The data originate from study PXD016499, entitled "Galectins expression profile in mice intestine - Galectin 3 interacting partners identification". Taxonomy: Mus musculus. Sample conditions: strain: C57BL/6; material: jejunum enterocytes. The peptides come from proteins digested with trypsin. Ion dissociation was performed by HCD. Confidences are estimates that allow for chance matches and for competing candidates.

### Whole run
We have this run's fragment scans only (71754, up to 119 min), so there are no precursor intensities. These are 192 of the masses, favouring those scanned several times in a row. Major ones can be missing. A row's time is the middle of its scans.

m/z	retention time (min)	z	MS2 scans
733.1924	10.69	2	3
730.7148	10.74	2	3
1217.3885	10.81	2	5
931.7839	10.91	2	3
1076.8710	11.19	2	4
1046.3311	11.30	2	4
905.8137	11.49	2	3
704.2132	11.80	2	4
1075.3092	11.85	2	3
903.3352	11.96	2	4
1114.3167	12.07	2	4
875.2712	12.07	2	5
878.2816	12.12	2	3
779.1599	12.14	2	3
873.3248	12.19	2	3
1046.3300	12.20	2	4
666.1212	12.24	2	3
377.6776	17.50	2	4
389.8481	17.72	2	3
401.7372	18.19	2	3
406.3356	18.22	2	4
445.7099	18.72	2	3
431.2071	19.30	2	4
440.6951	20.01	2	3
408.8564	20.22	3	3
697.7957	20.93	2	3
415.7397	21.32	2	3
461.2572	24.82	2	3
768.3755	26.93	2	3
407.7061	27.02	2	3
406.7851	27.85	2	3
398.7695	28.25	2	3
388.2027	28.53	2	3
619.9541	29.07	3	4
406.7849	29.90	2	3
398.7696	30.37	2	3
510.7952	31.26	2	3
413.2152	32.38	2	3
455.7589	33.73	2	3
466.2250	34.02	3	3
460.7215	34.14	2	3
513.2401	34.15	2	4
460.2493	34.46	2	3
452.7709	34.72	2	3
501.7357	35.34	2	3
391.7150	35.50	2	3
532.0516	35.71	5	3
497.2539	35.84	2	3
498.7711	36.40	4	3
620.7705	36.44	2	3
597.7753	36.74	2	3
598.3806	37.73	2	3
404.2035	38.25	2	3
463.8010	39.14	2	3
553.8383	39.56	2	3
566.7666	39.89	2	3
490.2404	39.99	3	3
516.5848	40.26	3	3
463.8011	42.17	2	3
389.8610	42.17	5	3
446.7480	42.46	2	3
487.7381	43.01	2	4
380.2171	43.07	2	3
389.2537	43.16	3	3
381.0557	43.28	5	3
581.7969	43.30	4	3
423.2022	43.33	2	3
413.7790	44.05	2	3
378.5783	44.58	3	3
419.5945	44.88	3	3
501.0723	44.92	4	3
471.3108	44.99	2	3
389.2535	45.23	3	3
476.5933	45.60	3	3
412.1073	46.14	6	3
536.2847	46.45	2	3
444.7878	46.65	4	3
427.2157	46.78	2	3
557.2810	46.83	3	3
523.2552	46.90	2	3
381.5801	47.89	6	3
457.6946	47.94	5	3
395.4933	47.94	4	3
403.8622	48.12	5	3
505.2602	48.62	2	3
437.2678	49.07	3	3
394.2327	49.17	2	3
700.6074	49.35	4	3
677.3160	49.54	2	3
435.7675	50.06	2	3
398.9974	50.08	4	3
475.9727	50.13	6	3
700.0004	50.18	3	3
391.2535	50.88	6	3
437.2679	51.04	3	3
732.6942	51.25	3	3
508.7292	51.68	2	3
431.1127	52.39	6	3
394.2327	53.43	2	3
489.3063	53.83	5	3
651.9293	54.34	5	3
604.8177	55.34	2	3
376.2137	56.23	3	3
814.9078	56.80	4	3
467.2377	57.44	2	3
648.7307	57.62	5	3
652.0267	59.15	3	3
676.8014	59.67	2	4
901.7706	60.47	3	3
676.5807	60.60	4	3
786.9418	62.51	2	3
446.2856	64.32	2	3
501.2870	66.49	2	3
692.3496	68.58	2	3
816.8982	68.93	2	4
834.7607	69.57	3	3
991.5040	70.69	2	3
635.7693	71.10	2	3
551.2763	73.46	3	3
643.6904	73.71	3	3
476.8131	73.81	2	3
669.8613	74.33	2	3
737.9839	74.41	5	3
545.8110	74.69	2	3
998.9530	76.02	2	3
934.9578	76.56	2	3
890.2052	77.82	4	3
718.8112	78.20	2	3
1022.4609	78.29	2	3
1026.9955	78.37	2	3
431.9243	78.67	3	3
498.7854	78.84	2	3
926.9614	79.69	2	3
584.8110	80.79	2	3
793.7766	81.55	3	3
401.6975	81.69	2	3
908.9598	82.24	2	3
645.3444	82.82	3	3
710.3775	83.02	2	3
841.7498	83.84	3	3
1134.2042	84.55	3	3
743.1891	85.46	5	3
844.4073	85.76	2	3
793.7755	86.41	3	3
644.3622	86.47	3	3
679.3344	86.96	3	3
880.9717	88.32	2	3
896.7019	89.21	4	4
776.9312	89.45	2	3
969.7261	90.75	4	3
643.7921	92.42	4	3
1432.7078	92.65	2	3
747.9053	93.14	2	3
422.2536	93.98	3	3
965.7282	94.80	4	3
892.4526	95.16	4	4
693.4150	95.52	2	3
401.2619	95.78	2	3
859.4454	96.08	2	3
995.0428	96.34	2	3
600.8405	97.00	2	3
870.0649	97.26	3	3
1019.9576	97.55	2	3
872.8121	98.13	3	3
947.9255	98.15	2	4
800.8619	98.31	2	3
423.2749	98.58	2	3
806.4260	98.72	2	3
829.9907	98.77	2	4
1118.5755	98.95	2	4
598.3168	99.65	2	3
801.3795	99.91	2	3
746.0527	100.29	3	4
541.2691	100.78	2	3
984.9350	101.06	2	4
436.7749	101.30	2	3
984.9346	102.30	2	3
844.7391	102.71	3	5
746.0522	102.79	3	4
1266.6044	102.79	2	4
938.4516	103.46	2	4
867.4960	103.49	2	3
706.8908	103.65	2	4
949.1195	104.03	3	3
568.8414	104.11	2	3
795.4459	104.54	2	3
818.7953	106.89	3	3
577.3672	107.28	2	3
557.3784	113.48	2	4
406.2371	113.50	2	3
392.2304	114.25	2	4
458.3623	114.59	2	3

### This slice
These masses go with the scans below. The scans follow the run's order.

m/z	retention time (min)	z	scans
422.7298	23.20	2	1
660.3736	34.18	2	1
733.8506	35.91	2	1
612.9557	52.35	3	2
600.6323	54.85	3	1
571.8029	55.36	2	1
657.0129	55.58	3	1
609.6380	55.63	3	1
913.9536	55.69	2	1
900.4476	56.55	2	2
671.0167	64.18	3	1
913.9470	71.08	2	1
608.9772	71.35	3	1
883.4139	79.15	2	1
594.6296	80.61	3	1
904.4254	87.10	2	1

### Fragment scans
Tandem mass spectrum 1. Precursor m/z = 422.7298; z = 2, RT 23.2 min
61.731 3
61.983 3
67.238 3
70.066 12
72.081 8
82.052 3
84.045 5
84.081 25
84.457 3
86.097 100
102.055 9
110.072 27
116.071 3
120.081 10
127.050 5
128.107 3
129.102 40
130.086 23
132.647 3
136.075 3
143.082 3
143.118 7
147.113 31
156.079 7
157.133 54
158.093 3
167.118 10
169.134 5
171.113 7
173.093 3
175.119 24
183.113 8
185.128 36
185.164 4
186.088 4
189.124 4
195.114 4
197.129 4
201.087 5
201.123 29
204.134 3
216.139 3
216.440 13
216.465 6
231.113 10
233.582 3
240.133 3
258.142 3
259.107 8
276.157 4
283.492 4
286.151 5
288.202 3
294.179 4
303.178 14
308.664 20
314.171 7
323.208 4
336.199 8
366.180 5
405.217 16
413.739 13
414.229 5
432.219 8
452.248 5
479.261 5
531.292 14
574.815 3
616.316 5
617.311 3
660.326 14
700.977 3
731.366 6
Putative peptide: LAEVEQR (prob. 99%)
Labelled peaks: imm. L/I 86.10, a2 157.13, b2 185.13, y1 175.12, y2 303.18, y5 660.33, y4 531.29, b2-H2O 167.12, imm. E 102.06, y3 432.22, imm. V 72.08, b3 314.17, y6 731.37, imm. E-H2O 84.05, y2-NH3 286.15, y1-NH3 158.09

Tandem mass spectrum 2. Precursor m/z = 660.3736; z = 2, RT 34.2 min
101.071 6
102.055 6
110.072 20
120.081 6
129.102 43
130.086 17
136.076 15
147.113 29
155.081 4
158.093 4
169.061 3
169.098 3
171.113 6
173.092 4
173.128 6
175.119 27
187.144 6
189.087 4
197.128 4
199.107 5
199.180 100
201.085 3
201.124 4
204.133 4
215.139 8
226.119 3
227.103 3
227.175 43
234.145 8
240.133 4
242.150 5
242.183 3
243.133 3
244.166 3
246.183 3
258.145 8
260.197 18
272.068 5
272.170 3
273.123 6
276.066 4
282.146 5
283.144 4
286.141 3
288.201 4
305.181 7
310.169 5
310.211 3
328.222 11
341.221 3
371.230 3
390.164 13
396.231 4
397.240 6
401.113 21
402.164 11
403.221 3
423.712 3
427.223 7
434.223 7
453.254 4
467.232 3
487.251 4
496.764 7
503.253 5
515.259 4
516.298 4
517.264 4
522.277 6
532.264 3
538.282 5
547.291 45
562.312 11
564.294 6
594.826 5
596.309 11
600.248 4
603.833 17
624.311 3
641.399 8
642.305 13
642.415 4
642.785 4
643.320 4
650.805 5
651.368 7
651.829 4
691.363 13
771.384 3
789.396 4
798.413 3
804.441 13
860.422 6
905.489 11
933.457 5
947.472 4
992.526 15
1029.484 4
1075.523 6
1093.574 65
Putative peptide: IITSTLEKEASK (prob. 99%)
Labelled peaks: a2 199.18, y10 1093.57, y10^2+ 547.29, b2 227.18, y1-H2O 129.10, y1 147.11, y11^2+ 603.83, y1-NH3 130.09, y9 992.53, y7 804.44, y6 691.36, y5 562.31, b3 328.22, y8 905.49, int(EK) 258.15, y2 234.15, int(IT) 215.14, y3 305.18, y4 434.22, p-H2O^2+ 651.37, y9^2+ 496.76, b4-H2O 397.24, int(IT-CO) 187.14, imm. E 102.06, y11-H2O^2+ 594.83, y10-H2O^2+ 538.28, int(EK-H2O) 240.13, int(TS) 189.09, int(EA-CO) 173.09, y8^2+ 453.25, int(IT-H2O) 197.13, b5 516.30, int(EA) 201.09, int(ITST) 403.22, b3-H2O 310.21, int(LEK) 371.23, int(LE) 243.13

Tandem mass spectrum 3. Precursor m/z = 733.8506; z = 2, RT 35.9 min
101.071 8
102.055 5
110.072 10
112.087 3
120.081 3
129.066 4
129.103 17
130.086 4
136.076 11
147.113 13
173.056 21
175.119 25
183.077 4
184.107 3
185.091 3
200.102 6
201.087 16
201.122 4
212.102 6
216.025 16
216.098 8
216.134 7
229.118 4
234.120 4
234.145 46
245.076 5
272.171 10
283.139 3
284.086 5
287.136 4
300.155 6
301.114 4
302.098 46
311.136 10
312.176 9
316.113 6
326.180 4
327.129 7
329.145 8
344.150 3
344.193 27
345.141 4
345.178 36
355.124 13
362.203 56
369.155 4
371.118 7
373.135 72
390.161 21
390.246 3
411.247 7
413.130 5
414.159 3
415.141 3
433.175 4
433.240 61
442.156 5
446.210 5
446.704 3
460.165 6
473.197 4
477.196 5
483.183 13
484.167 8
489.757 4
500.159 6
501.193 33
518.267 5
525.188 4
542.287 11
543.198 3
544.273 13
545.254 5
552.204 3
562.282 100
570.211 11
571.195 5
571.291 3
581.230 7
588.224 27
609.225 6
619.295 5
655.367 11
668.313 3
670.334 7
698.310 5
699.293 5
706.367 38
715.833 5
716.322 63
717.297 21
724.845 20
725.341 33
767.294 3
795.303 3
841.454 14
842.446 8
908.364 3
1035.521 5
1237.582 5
Putative peptide: QTSDGHWLMVHR (prob. 98%)
Labelled peaks: p-NH3^2+ 725.34, y1 175.12, p-H2O^2+ 724.85, y6 841.45, y5 655.37, y4 542.29, imm. H 110.07, y2 312.18, a1 101.07, y3 411.25, b6-NH3 609.23, b2-H2O 212.10, y8 1035.52, y10^2+ 619.30, y10 1237.58, y8^2+ 518.27, y7^2+ 489.76, b7-NH3 795.30, imm. R-NH3 112.09, b4-H2O 414.16, b4-NH3 415.14

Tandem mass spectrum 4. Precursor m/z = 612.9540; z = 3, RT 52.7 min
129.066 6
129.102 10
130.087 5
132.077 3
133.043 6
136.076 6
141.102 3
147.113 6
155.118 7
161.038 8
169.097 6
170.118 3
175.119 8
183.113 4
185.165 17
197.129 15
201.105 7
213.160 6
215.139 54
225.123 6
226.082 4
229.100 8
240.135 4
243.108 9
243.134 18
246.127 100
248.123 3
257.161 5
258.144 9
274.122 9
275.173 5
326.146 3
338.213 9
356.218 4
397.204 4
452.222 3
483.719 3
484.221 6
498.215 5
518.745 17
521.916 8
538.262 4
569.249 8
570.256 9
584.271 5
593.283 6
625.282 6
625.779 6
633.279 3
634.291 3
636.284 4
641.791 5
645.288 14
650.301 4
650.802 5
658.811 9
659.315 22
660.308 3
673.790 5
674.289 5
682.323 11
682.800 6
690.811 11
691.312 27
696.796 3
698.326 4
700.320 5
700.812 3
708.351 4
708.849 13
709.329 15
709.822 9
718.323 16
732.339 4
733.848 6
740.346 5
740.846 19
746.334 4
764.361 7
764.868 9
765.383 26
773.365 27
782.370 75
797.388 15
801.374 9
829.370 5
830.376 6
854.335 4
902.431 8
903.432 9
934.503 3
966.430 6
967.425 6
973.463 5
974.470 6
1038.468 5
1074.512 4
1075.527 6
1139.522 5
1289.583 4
Putative peptide: no confident match

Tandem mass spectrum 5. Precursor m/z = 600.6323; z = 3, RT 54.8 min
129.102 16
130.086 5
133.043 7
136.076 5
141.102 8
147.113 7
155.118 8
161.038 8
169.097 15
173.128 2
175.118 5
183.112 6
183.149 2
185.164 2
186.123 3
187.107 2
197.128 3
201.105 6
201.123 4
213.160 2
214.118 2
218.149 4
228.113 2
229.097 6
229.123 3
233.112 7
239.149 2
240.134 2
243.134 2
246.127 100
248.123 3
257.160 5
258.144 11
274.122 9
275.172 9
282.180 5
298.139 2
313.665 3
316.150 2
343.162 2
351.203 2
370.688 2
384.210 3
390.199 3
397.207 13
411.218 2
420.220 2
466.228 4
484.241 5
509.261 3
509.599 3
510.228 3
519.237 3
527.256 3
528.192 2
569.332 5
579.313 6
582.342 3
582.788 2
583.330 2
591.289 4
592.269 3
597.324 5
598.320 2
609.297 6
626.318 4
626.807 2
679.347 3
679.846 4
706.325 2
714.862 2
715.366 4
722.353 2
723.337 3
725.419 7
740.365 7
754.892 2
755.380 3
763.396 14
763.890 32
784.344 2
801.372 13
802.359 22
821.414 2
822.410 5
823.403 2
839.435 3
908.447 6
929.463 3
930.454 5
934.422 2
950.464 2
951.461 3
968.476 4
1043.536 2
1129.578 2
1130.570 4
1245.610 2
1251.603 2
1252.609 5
Putative peptide: C[+57.0215]IPALDSLKPAN[+0.9840]EDQK (prob. 95%)
Labelled peaks: a2 246.13, y14^2+ 763.89, y7 802.36, y1-H2O 129.10, int(PA) 169.10, int(PALD) 397.21, y2-NH3 258.14, y2 275.17, b2 274.12, int(PA-CO) 141.10, a1 133.04, y1 147.11, int(SL-H2O) 183.11, y8 930.45, y2-H2O 257.16, int(PALDS) 484.24, int(IPA) 282.18, int(PALDSL) 597.32, y1-NH3 130.09, int(SL) 201.12, y12^2+ 679.85, y13^2+ 715.37, y10 1130.57, y14^3+ 509.60, y4 519.24, y3 390.20, y14-NH3^2+ 755.38, y11 1245.61, y14-H2O^2+ 754.89, y7-H2O 784.34, int(SL-CO) 173.13, int(PAN[+0.9840]ED) 528.19, int(LDS-H2O) 298.14, int(LDS) 316.15, y9 1043.54

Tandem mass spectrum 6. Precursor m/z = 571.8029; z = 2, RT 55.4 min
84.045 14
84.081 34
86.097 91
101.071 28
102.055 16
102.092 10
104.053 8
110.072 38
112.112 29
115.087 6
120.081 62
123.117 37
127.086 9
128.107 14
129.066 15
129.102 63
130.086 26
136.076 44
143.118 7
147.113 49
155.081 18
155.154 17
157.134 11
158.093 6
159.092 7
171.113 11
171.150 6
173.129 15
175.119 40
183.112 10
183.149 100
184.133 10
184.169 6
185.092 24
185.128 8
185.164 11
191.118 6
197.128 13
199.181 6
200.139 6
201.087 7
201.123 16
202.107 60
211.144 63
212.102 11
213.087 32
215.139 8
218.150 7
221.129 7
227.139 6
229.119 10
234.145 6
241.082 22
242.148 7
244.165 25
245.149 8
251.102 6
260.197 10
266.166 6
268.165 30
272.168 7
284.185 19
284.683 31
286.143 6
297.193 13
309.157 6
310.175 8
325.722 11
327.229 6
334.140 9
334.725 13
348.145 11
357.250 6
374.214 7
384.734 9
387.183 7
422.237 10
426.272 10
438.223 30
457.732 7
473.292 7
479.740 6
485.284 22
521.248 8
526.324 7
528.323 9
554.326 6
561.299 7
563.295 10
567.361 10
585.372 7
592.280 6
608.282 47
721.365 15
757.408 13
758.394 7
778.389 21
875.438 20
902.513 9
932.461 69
Putative peptide: [+26.0157]-IAGPGLSSC[+57.0215]VR (prob. 85%)
Labelled peaks: a2 183.15, imm. L/I 86.10, y9 932.46, b2 211.14, y5 608.28, y1 175.12, y8^2+ 438.22, b3 268.17, a1 112.11, y7 778.39, y8 875.44, y6 721.37, int(GPG) 212.10, b5 422.24, y4 521.25, y9-H2O^2+ 457.73, y1-NH3 158.09

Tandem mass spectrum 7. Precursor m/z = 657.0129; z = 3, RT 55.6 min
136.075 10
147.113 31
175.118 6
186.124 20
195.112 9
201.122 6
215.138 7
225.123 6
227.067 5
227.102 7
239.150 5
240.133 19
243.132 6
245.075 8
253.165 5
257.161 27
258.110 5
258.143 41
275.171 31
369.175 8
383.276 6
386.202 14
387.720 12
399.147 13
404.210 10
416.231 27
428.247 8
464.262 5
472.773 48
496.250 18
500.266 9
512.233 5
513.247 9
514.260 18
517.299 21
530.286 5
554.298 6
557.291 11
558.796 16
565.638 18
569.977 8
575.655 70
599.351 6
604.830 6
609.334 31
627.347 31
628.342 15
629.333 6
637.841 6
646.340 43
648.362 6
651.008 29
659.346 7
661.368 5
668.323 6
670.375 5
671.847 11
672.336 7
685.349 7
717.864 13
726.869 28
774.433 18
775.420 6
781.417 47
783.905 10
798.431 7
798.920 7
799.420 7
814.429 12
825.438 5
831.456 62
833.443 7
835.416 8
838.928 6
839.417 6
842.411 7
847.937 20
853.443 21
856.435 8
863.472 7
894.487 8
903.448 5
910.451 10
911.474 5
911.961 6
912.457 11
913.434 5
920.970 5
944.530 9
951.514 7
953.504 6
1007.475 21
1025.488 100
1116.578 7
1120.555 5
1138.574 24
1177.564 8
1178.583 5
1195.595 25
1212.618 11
Putative peptide: EDLRLPEGDLGKEIEQK (prob. 99%)
Labelled peaks: b9 1025.49, y15^3+ 575.66, y7 831.46, y8^2+ 472.77, y5 646.34, y2-NH3 258.14, y2 275.17, b5-H2O 609.33, y1 147.11, b5 627.35, p-H2O^3+ 651.01, b13^2+ 726.87, y7^2+ 416.23, y2-H2O 257.16, b11 1195.60, b10 1138.57, b9-H2O 1007.48, b7 853.44, y4 517.30, int(GK) 186.12, b15^2+ 847.94, b4 514.26, y6 774.43, b4-H2O 496.25, y10^2+ 558.80, y3-H2O 386.20, int(PEGD) 399.15, b13-H2O^2+ 717.86, y6^2+ 387.72, y7-NH3 814.43, y12^2+ 671.85, b16^2+ M+1 912.46, y3 404.21, b8 910.45, y8 944.53, b9^2+ 513.25, y4-NH3 500.27, b2 245.08, int(LGKE) 428.25, y10 1116.58, int(EI-CO) 215.14, int(PE) 227.10, b15-H2O^2+ 838.93, int(LRL) 383.28, a5 599.35, int(EI-H2O) 225.12, b15-NH3^2+ 839.42, int(EI) 243.13, b16^2+ 911.96, y9^2+ 530.29, y8-NH3^2+ 464.26, b2-H2O 227.07, b16-NH3^2+ 903.45, int(EQ) 258.11, int(PEGDL) 512.23, b10-H2O 1120.56

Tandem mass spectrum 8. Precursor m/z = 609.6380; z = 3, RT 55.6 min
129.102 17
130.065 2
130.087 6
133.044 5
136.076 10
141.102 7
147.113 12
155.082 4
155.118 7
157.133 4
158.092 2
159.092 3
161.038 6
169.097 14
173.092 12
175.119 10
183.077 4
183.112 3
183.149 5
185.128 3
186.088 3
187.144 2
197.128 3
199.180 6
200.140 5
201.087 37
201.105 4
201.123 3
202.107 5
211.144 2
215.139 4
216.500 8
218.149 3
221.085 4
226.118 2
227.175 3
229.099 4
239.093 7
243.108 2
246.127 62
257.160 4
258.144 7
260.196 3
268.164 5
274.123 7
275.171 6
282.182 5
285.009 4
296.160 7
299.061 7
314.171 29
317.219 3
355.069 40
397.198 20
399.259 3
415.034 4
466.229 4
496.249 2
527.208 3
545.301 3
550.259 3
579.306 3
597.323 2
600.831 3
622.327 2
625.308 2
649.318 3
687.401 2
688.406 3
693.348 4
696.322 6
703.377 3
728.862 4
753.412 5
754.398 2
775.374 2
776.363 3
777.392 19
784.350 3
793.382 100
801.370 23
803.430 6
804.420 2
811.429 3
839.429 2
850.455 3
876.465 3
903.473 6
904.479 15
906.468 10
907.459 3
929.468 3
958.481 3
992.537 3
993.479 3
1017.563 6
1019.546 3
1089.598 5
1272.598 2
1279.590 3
Compared with scan 5, this peptide measures about 27.02 Da heavier. Shared peaks include scan 5's b2, y1 and y2. Shifted by that mass, divided by the ion's charge: scan 5's y12^2+ to 693.35, y13^2+ to 728.86, y14^2+ to 777.39.
Putative peptide: C[+57.0215]IPALDS[+27.9949]LKPANEDQK (prob. 85%)
Labelled peaks: a2 246.13, y7 801.37, y14^2+ 777.39, y1-H2O 129.10, y1 147.11, b2 274.12, y2-NH3 258.14, y2 275.17, y1-NH3 130.09, a1 133.04, int(IPA) 282.18, y12^2+ 693.35, y13^2+ 728.86, y2-H2O 257.16, y8 929.47, y7-NH3 784.35, int(PANED) 527.21, y11 1272.60

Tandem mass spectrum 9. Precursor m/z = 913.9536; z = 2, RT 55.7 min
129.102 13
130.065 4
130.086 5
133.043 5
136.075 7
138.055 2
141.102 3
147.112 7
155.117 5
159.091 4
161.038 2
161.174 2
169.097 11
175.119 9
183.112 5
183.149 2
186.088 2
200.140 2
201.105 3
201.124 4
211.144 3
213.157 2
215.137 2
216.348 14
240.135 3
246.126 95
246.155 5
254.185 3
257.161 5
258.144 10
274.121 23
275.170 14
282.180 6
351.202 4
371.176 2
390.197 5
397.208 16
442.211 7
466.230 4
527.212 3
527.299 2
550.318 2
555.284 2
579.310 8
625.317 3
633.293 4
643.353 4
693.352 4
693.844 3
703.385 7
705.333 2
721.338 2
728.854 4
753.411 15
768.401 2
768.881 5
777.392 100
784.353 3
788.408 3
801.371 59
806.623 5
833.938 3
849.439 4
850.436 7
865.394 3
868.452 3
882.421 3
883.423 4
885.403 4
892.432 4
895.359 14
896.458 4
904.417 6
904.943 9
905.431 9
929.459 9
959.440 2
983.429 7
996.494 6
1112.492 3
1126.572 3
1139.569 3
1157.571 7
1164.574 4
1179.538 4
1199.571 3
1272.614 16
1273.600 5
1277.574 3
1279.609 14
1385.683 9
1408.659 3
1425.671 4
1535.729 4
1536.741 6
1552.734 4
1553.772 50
Same neutral mass as scan 8, at another charge and at about the same time. Shared peaks include scan 8's y1, y2, y7, y8, y11, y12^2+, y13^2+ and y14^2+.
Putative peptide: C[+57.0215]IPALDS[+27.9949]LKPANEDQK (prob. 90%)
Labelled peaks: y14^2+ 777.39, a2 246.13, y7 801.37, y14 1553.77, b2 274.12, int(PALD) 397.21, y11 1272.61, y2 275.17, y1-H2O 129.10, int(PA) 169.10, y2-NH3 258.14, y12 1385.68, p-NH3^2+ 905.43, y8 929.46, p-H2O^2+ 904.94, y1 147.11, y10 1157.57, b4 442.21, int(IPA) 282.18, y14-NH3 1536.74, y2-H2O 257.16, y3 390.20, y1-NH3 130.09, a1 133.04, y14-NH3^2+ 768.88, y13^2+ 728.85, y5 633.29, b14-NH3 1535.73, y12^2+ 693.35, b14 1552.73, y7-NH3 784.35, int(PANED) 527.21, y15^2+ 833.94, int(PALDS[+27.9949]L) 625.32, y10-H2O 1139.57, int(PA-CO) 141.10, int(IP) 211.14, y14-H2O^2+ 768.40, int(IP-CO) 183.15, b3 371.18, int(AN) 186.09

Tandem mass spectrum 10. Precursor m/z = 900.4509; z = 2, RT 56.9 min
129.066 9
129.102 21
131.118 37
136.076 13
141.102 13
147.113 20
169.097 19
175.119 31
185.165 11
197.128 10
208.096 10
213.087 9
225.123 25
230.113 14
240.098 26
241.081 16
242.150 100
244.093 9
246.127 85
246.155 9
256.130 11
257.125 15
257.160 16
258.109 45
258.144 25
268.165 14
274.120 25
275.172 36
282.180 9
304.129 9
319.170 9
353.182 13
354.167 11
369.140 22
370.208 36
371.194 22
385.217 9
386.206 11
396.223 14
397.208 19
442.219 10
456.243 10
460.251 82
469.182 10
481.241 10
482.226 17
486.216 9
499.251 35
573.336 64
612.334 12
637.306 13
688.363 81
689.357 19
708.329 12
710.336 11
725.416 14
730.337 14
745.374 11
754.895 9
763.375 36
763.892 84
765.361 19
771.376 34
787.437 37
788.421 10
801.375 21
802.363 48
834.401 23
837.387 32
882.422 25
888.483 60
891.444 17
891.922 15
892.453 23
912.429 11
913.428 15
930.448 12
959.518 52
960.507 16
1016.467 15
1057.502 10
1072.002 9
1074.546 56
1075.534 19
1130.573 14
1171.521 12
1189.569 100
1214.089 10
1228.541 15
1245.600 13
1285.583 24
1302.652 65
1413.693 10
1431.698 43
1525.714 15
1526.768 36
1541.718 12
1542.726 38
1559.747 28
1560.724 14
Same neutral mass as scan 5, at another charge, but 2 min later. Recurring here: scan 5's b2, y1, y2, y7, y8, y10, y11 and y14^2+.
Putative peptide: C[+57.0215]IPALDSLKPAN[+0.9840]EDQK (prob. 75%)
Labelled peaks: a2 246.13, y14^2+ 763.89, y7 802.36, y2 275.17, y14 1526.77, b14^2+ 763.38, b2 274.12, y2-NH3 258.14, y1-H2O 129.10, y1 147.11, int(PALD) 397.21, p-H2O^2+ 891.44, y2-H2O 257.16, b14 1525.71, y8-NH3 913.43, p-NH3^2+ 891.92, y10 1130.57, y11 1245.60, y8 930.45, y8-H2O 912.43, b4 442.22, y14-H2O^2+ 754.90, int(IPA) 282.18

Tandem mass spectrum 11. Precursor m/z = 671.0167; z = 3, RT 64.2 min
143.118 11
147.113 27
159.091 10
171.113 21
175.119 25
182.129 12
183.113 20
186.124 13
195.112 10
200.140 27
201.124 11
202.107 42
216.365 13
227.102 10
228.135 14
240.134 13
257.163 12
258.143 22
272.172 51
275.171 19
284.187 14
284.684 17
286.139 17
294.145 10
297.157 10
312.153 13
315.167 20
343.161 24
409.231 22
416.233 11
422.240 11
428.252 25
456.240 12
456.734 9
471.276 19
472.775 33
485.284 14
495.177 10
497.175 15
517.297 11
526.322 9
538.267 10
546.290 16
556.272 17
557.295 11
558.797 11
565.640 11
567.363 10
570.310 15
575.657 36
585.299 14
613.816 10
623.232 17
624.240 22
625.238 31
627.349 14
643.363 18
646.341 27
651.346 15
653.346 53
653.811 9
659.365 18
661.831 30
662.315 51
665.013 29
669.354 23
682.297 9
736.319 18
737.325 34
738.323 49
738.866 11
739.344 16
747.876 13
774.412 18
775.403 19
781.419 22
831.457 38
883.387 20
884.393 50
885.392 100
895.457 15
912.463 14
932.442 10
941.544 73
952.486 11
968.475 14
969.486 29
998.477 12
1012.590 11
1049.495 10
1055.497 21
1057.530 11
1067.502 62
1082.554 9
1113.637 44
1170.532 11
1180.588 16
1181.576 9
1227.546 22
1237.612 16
Compared with scan 7, this peptide measures about 42.01 Da heavier. Recurring here: scan 7's y2, y4, y5, y7, y7^2+, y8^2+, y10^2+ and y15^3+. Shifted by that mass: scan 7's b4 to 556.27, b5 to 669.35, b7 to 895.46, b9 to 1067.50, b10 to 1180.59.
Putative peptide: [+42.0106]-EDLRLPEGDLGKEIEQK (prob. 50%)
Labelled peaks: b9 1067.50, y7 831.46, y15^3+ 575.66, y8^2+ 472.78, p-H2O^3+ 665.01, y5 646.34, y1 147.11, int(LGKE) 428.25, int(GDLG) 343.16, b5 669.35, y2-NH3 258.14, int(GKE) 315.17, y2 275.17, b4 556.27, int(GDL) 286.14, b11 1237.61, b10 1180.59, b7 895.46, b5-H2O 651.35, b13^2+ 747.88, y2-H2O 257.16, y7^2+ 416.23, b8 952.49, y10^2+ 558.80, y4 517.30, b13-H2O^2+ 738.87, int(GKE-H2O) 297.16, b4-H2O 538.27, b9-H2O 1049.50

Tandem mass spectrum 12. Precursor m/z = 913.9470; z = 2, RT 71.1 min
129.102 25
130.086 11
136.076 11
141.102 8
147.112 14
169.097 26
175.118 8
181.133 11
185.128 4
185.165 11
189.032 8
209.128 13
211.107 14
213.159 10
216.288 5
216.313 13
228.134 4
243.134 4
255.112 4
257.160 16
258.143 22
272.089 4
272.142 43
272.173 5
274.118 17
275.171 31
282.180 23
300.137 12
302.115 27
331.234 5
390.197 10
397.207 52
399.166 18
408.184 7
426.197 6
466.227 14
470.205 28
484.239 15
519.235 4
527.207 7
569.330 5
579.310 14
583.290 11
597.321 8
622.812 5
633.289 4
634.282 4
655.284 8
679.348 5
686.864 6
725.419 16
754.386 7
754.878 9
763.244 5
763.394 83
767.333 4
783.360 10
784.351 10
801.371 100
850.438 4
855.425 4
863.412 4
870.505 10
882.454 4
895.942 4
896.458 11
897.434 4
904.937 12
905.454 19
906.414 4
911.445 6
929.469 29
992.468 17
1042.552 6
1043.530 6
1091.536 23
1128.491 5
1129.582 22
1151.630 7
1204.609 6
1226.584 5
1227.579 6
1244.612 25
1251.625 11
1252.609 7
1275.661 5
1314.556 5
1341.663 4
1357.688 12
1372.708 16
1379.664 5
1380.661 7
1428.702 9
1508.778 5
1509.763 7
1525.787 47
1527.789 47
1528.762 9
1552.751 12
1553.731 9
The same neutral mass as scan 8, in a different charge state, but 15 min later. A modification may sit on another residue here, which would move the fragments between the two sites. The peaks in common include that scan's y1, y2, y7 and y8.
Putative peptide: [+27.9949]-C[+57.0215]IPALDSLKPANEDQK (prob. 90%)
Labelled peaks: y7 801.37, y14^2+ 763.39, int(PALD) 397.21, y14 1525.79, y2 275.17, y8 929.47, b4 470.21, b2 302.12, int(PA) 169.10, y1-H2O 129.10, y11 1244.61, int(IPA) 282.18, y10 1129.58, y2-NH3 258.14, b3 399.17, a2 274.12, y2-H2O 257.16, int(PALDS) 484.24, y1 147.11, p-H2O^2+ 904.94, y12 1357.69, b5 583.29, y1-NH3 130.09, y7-H2O 783.36, y7-NH3 784.35, y3 390.20, y14-NH3^2+ 754.88, int(PA-CO) 141.10, b1 189.03, int(PALDSL) 597.32, y14-H2O^2+ 754.39, int(PANED) 527.21, y8-H2O 911.45, y9 1042.55, y11-NH3 1227.58, y14-NH3 1508.78, y11-H2O 1226.58, y11^2+ 622.81, y12^2+ 679.35, y4 519.24, b7-H2O 767.33, int(AL) 185.13, y5 633.29

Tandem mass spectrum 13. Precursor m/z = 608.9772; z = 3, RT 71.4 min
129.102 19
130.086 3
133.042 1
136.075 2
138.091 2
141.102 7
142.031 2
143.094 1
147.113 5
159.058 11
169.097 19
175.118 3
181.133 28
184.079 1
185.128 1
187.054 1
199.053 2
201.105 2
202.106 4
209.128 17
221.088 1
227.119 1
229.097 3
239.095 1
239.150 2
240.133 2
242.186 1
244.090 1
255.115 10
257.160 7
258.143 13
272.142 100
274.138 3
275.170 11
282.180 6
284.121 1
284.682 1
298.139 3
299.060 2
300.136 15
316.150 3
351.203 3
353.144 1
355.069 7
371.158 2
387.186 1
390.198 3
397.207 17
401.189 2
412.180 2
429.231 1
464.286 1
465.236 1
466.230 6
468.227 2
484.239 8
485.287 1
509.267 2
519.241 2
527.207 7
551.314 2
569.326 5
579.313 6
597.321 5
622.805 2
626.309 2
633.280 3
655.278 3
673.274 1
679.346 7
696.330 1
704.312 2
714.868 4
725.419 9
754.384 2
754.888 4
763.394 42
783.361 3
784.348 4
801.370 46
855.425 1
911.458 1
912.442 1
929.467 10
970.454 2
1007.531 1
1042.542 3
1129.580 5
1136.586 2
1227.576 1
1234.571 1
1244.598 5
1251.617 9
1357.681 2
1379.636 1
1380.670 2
Relative to scan 12, the neutral mass is about 1.97 Da lighter. The peaks in common include that scan's y8, y9, y10, y11, y11^2+, y12, y12^2+ and y14^2+. Moved by the same mass: that scan's b4 to 468.23.
Putative peptide: [+26.0157]-C[+57.0215]IPALDSLKPANEDQK (prob. 90%)
Labelled peaks: a2 272.14, y7 801.37, y14^2+ 763.39, y1-H2O 129.10, int(PA) 169.10, int(PALD) 397.21, b2 300.14, y2-NH3 258.14, y2 275.17, a1 159.06, y8 929.47, int(PALDS) 484.24, y2-H2O 257.16, int(PA-CO) 141.10, int(PANED) 527.21, y12^2+ 679.35, int(IPA) 282.18, y10 1129.58, int(PALDSL) 597.32, y1 147.11, y11 1244.60, y13^2+ 714.87, y14-NH3^2+ 754.89, y7-NH3 784.35, y3 390.20, y1-NH3 130.09, b7 783.36, int(LDS-H2O) 298.14, y5 633.28, y9 1042.54, int(LDS) 316.15, y7^2+ 401.19, y6 704.31, y2^2+ 138.09, y14-H2O^2+ 754.38, b4 468.23, y12 1357.68, y11^2+ 622.81, y14^3+ 509.27, y4 519.24, int(PANE) 412.18, int(NE) 244.09, b6 696.33, y8-NH3 912.44, b1 187.05, int(AL) 185.13, y8-H2O 911.46, y8^2+ 465.24, int(ALDS) 387.19, imm. C(cam) 133.04, b9-NH3 1007.53, int(LDSL) 429.23, y11-NH3 1227.58, int(LK) 242.19

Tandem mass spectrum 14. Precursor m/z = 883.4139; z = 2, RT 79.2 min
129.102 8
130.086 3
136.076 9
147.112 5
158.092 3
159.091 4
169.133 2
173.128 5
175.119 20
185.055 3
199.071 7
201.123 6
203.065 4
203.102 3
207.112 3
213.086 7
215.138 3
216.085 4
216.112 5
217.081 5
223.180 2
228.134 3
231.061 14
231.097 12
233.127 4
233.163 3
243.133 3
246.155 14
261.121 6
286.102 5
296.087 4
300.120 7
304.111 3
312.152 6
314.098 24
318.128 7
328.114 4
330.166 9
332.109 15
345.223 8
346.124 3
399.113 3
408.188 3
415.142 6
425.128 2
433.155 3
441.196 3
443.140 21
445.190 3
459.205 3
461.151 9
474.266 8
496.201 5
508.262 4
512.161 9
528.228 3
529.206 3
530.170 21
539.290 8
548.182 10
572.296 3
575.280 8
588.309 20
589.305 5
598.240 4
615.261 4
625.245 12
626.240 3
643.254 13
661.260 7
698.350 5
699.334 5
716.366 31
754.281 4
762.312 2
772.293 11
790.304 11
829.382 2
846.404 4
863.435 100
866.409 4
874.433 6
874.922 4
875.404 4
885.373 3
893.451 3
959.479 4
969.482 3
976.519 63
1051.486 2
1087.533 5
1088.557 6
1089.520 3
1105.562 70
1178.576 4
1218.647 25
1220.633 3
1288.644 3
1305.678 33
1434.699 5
Putative peptide: DDTESLEIFQNEVAR (prob. 99%)
Labelled peaks: y7 863.44, y9 1105.56, y8 976.52, y11 1305.68, y6 716.37, y10 1218.65, b3-H2O 314.10, b5-H2O 530.17, b4-H2O 443.14, y5 588.31, y1 175.12, b3 332.11, b2 231.06, y2 246.16, b6-H2O 643.25, int(TE) 231.10, b7-H2O 772.29, b7 790.30, b5 548.18, b4 461.15, int(ESL) 330.17, y4 474.27, y3 345.22, int(DT-H2O) 199.07, b6 661.26, int(TES-H2O) 300.12, int(TES) 318.13, int(TE-H2O) 213.09, int(SL) 201.12, int(ESL-H2O) 312.15, int(SL-CO) 173.13, int(DT) 217.08, y6-H2O 698.35, y6-NH3 699.33, y7-NH3 846.40, int(DTE-H2O) 328.11, a2 203.07, a4 433.16, int(LE-CO) 215.14, int(TE-CO) 203.10, int(LE) 243.13, int(DTE) 346.12, b8-H2O 885.37, a3 304.11, int(ESLE) 459.21, y1-NH3 158.09, y11-NH3 1288.64, a7 762.31

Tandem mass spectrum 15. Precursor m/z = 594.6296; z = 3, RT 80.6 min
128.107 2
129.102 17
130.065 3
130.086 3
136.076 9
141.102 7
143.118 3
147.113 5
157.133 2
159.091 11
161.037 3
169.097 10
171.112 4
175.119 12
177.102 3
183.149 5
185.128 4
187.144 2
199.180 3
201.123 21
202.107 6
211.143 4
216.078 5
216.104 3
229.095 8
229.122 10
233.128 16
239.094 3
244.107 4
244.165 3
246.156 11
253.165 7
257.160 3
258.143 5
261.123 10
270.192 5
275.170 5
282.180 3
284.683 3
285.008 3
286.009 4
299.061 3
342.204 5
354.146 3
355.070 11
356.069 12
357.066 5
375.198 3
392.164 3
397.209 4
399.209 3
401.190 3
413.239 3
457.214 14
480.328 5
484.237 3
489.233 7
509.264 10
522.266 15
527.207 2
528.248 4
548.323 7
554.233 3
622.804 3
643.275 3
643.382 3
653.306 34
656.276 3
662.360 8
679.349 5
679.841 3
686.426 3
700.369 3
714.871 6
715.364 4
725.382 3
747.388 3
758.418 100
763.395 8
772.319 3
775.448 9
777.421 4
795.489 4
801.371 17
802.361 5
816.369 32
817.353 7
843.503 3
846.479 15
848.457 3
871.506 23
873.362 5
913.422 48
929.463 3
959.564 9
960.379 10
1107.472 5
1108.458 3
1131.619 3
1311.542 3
Putative peptide: C[+39.9949]IPALDSLKPANEDQK (prob. 40%)
Labelled peaks: y1-H2O 129.10, y7 801.37, y14^3+ 509.26, y14^2+ 763.40, y13^2+ 714.87, y2 275.17, y2-NH3 258.14, y1 147.11, y12^2+ 679.35, y11^2+ 622.80, y8 929.46, b3 354.15, y7^2+ 401.19, y2-H2O 257.16, y1-NH3 130.09

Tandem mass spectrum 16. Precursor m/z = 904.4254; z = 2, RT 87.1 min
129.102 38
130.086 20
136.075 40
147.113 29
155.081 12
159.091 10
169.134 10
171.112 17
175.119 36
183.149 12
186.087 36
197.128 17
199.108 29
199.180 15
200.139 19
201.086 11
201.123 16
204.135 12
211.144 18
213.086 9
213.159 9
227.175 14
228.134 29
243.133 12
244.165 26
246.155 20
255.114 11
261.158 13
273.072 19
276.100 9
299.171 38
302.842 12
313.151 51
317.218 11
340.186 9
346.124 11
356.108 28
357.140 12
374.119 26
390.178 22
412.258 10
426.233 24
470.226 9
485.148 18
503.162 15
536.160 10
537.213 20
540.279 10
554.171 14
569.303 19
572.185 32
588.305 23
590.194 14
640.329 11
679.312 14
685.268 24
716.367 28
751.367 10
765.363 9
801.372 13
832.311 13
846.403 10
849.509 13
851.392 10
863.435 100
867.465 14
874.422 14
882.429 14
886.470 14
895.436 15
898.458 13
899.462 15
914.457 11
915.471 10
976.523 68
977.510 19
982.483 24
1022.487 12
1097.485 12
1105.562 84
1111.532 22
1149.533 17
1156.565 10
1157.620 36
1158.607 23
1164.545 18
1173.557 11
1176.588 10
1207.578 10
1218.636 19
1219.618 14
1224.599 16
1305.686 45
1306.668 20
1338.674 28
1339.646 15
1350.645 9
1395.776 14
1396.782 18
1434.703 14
Against scan 14, this peptide measures about 42.02 Da heavier. Shared peaks include scan 14's y2, y5, y6, y7, y8, y9, y10 and y11. Moved by the same mass: scan 14's b4 to 503.16, b5 to 590.19, b7 to 832.31.
Putative peptide: [+42.0106]-DDTESLEIFQNEVAR (prob. 85%)
Labelled peaks: y7 863.44, y9 1105.56, y8 976.52, y11 1305.69, y1 175.12, b5-H2O 572.19, y6 716.37, b3-H2O 356.11, b3 374.12, b6-H2O 685.27, y5 588.31, int(FQN) 390.18, y2 246.16, y10 1218.64, b2 273.07, b4-H2O 485.15, b4 503.16, b5 590.19, b7 832.31, a3 346.12, y7-NH3 846.40

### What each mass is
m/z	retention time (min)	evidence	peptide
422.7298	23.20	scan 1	LAEVEQR
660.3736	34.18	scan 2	IITSTLEKEASK
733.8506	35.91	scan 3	QTSDGHWLMVHR
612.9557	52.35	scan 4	unassigned
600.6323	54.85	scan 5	C[+57.0215]IPALDSLKPAN[+0.9840]EDQK
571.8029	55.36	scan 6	[+26.0157]-IAGPGLSSC[+57.0215]VR
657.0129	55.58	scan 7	EDLRLPEGDLGKEIEQK
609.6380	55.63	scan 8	C[+57.0215]IPALDS[+27.9949]LKPANEDQK
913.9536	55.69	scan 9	C[+57.0215]IPALDS[+27.9949]LKPANEDQK
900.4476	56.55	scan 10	C[+57.0215]IPALDSLKPAN[+0.9840]EDQK (uncertain)
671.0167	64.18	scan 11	[+42.0106]-EDLRLPEGDLGKEIEQK (uncertain)
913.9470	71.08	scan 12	[+27.9949]-C[+57.0215]IPALDSLKPANEDQK
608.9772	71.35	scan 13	[+26.0157]-C[+57.0215]IPALDSLKPANEDQK
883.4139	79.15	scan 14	DDTESLEIFQNEVAR
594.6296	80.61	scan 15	C[+39.9949]IPALDSLKPANEDQK (only a guess)
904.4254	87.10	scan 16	[+42.0106]-DDTESLEIFQNEVAR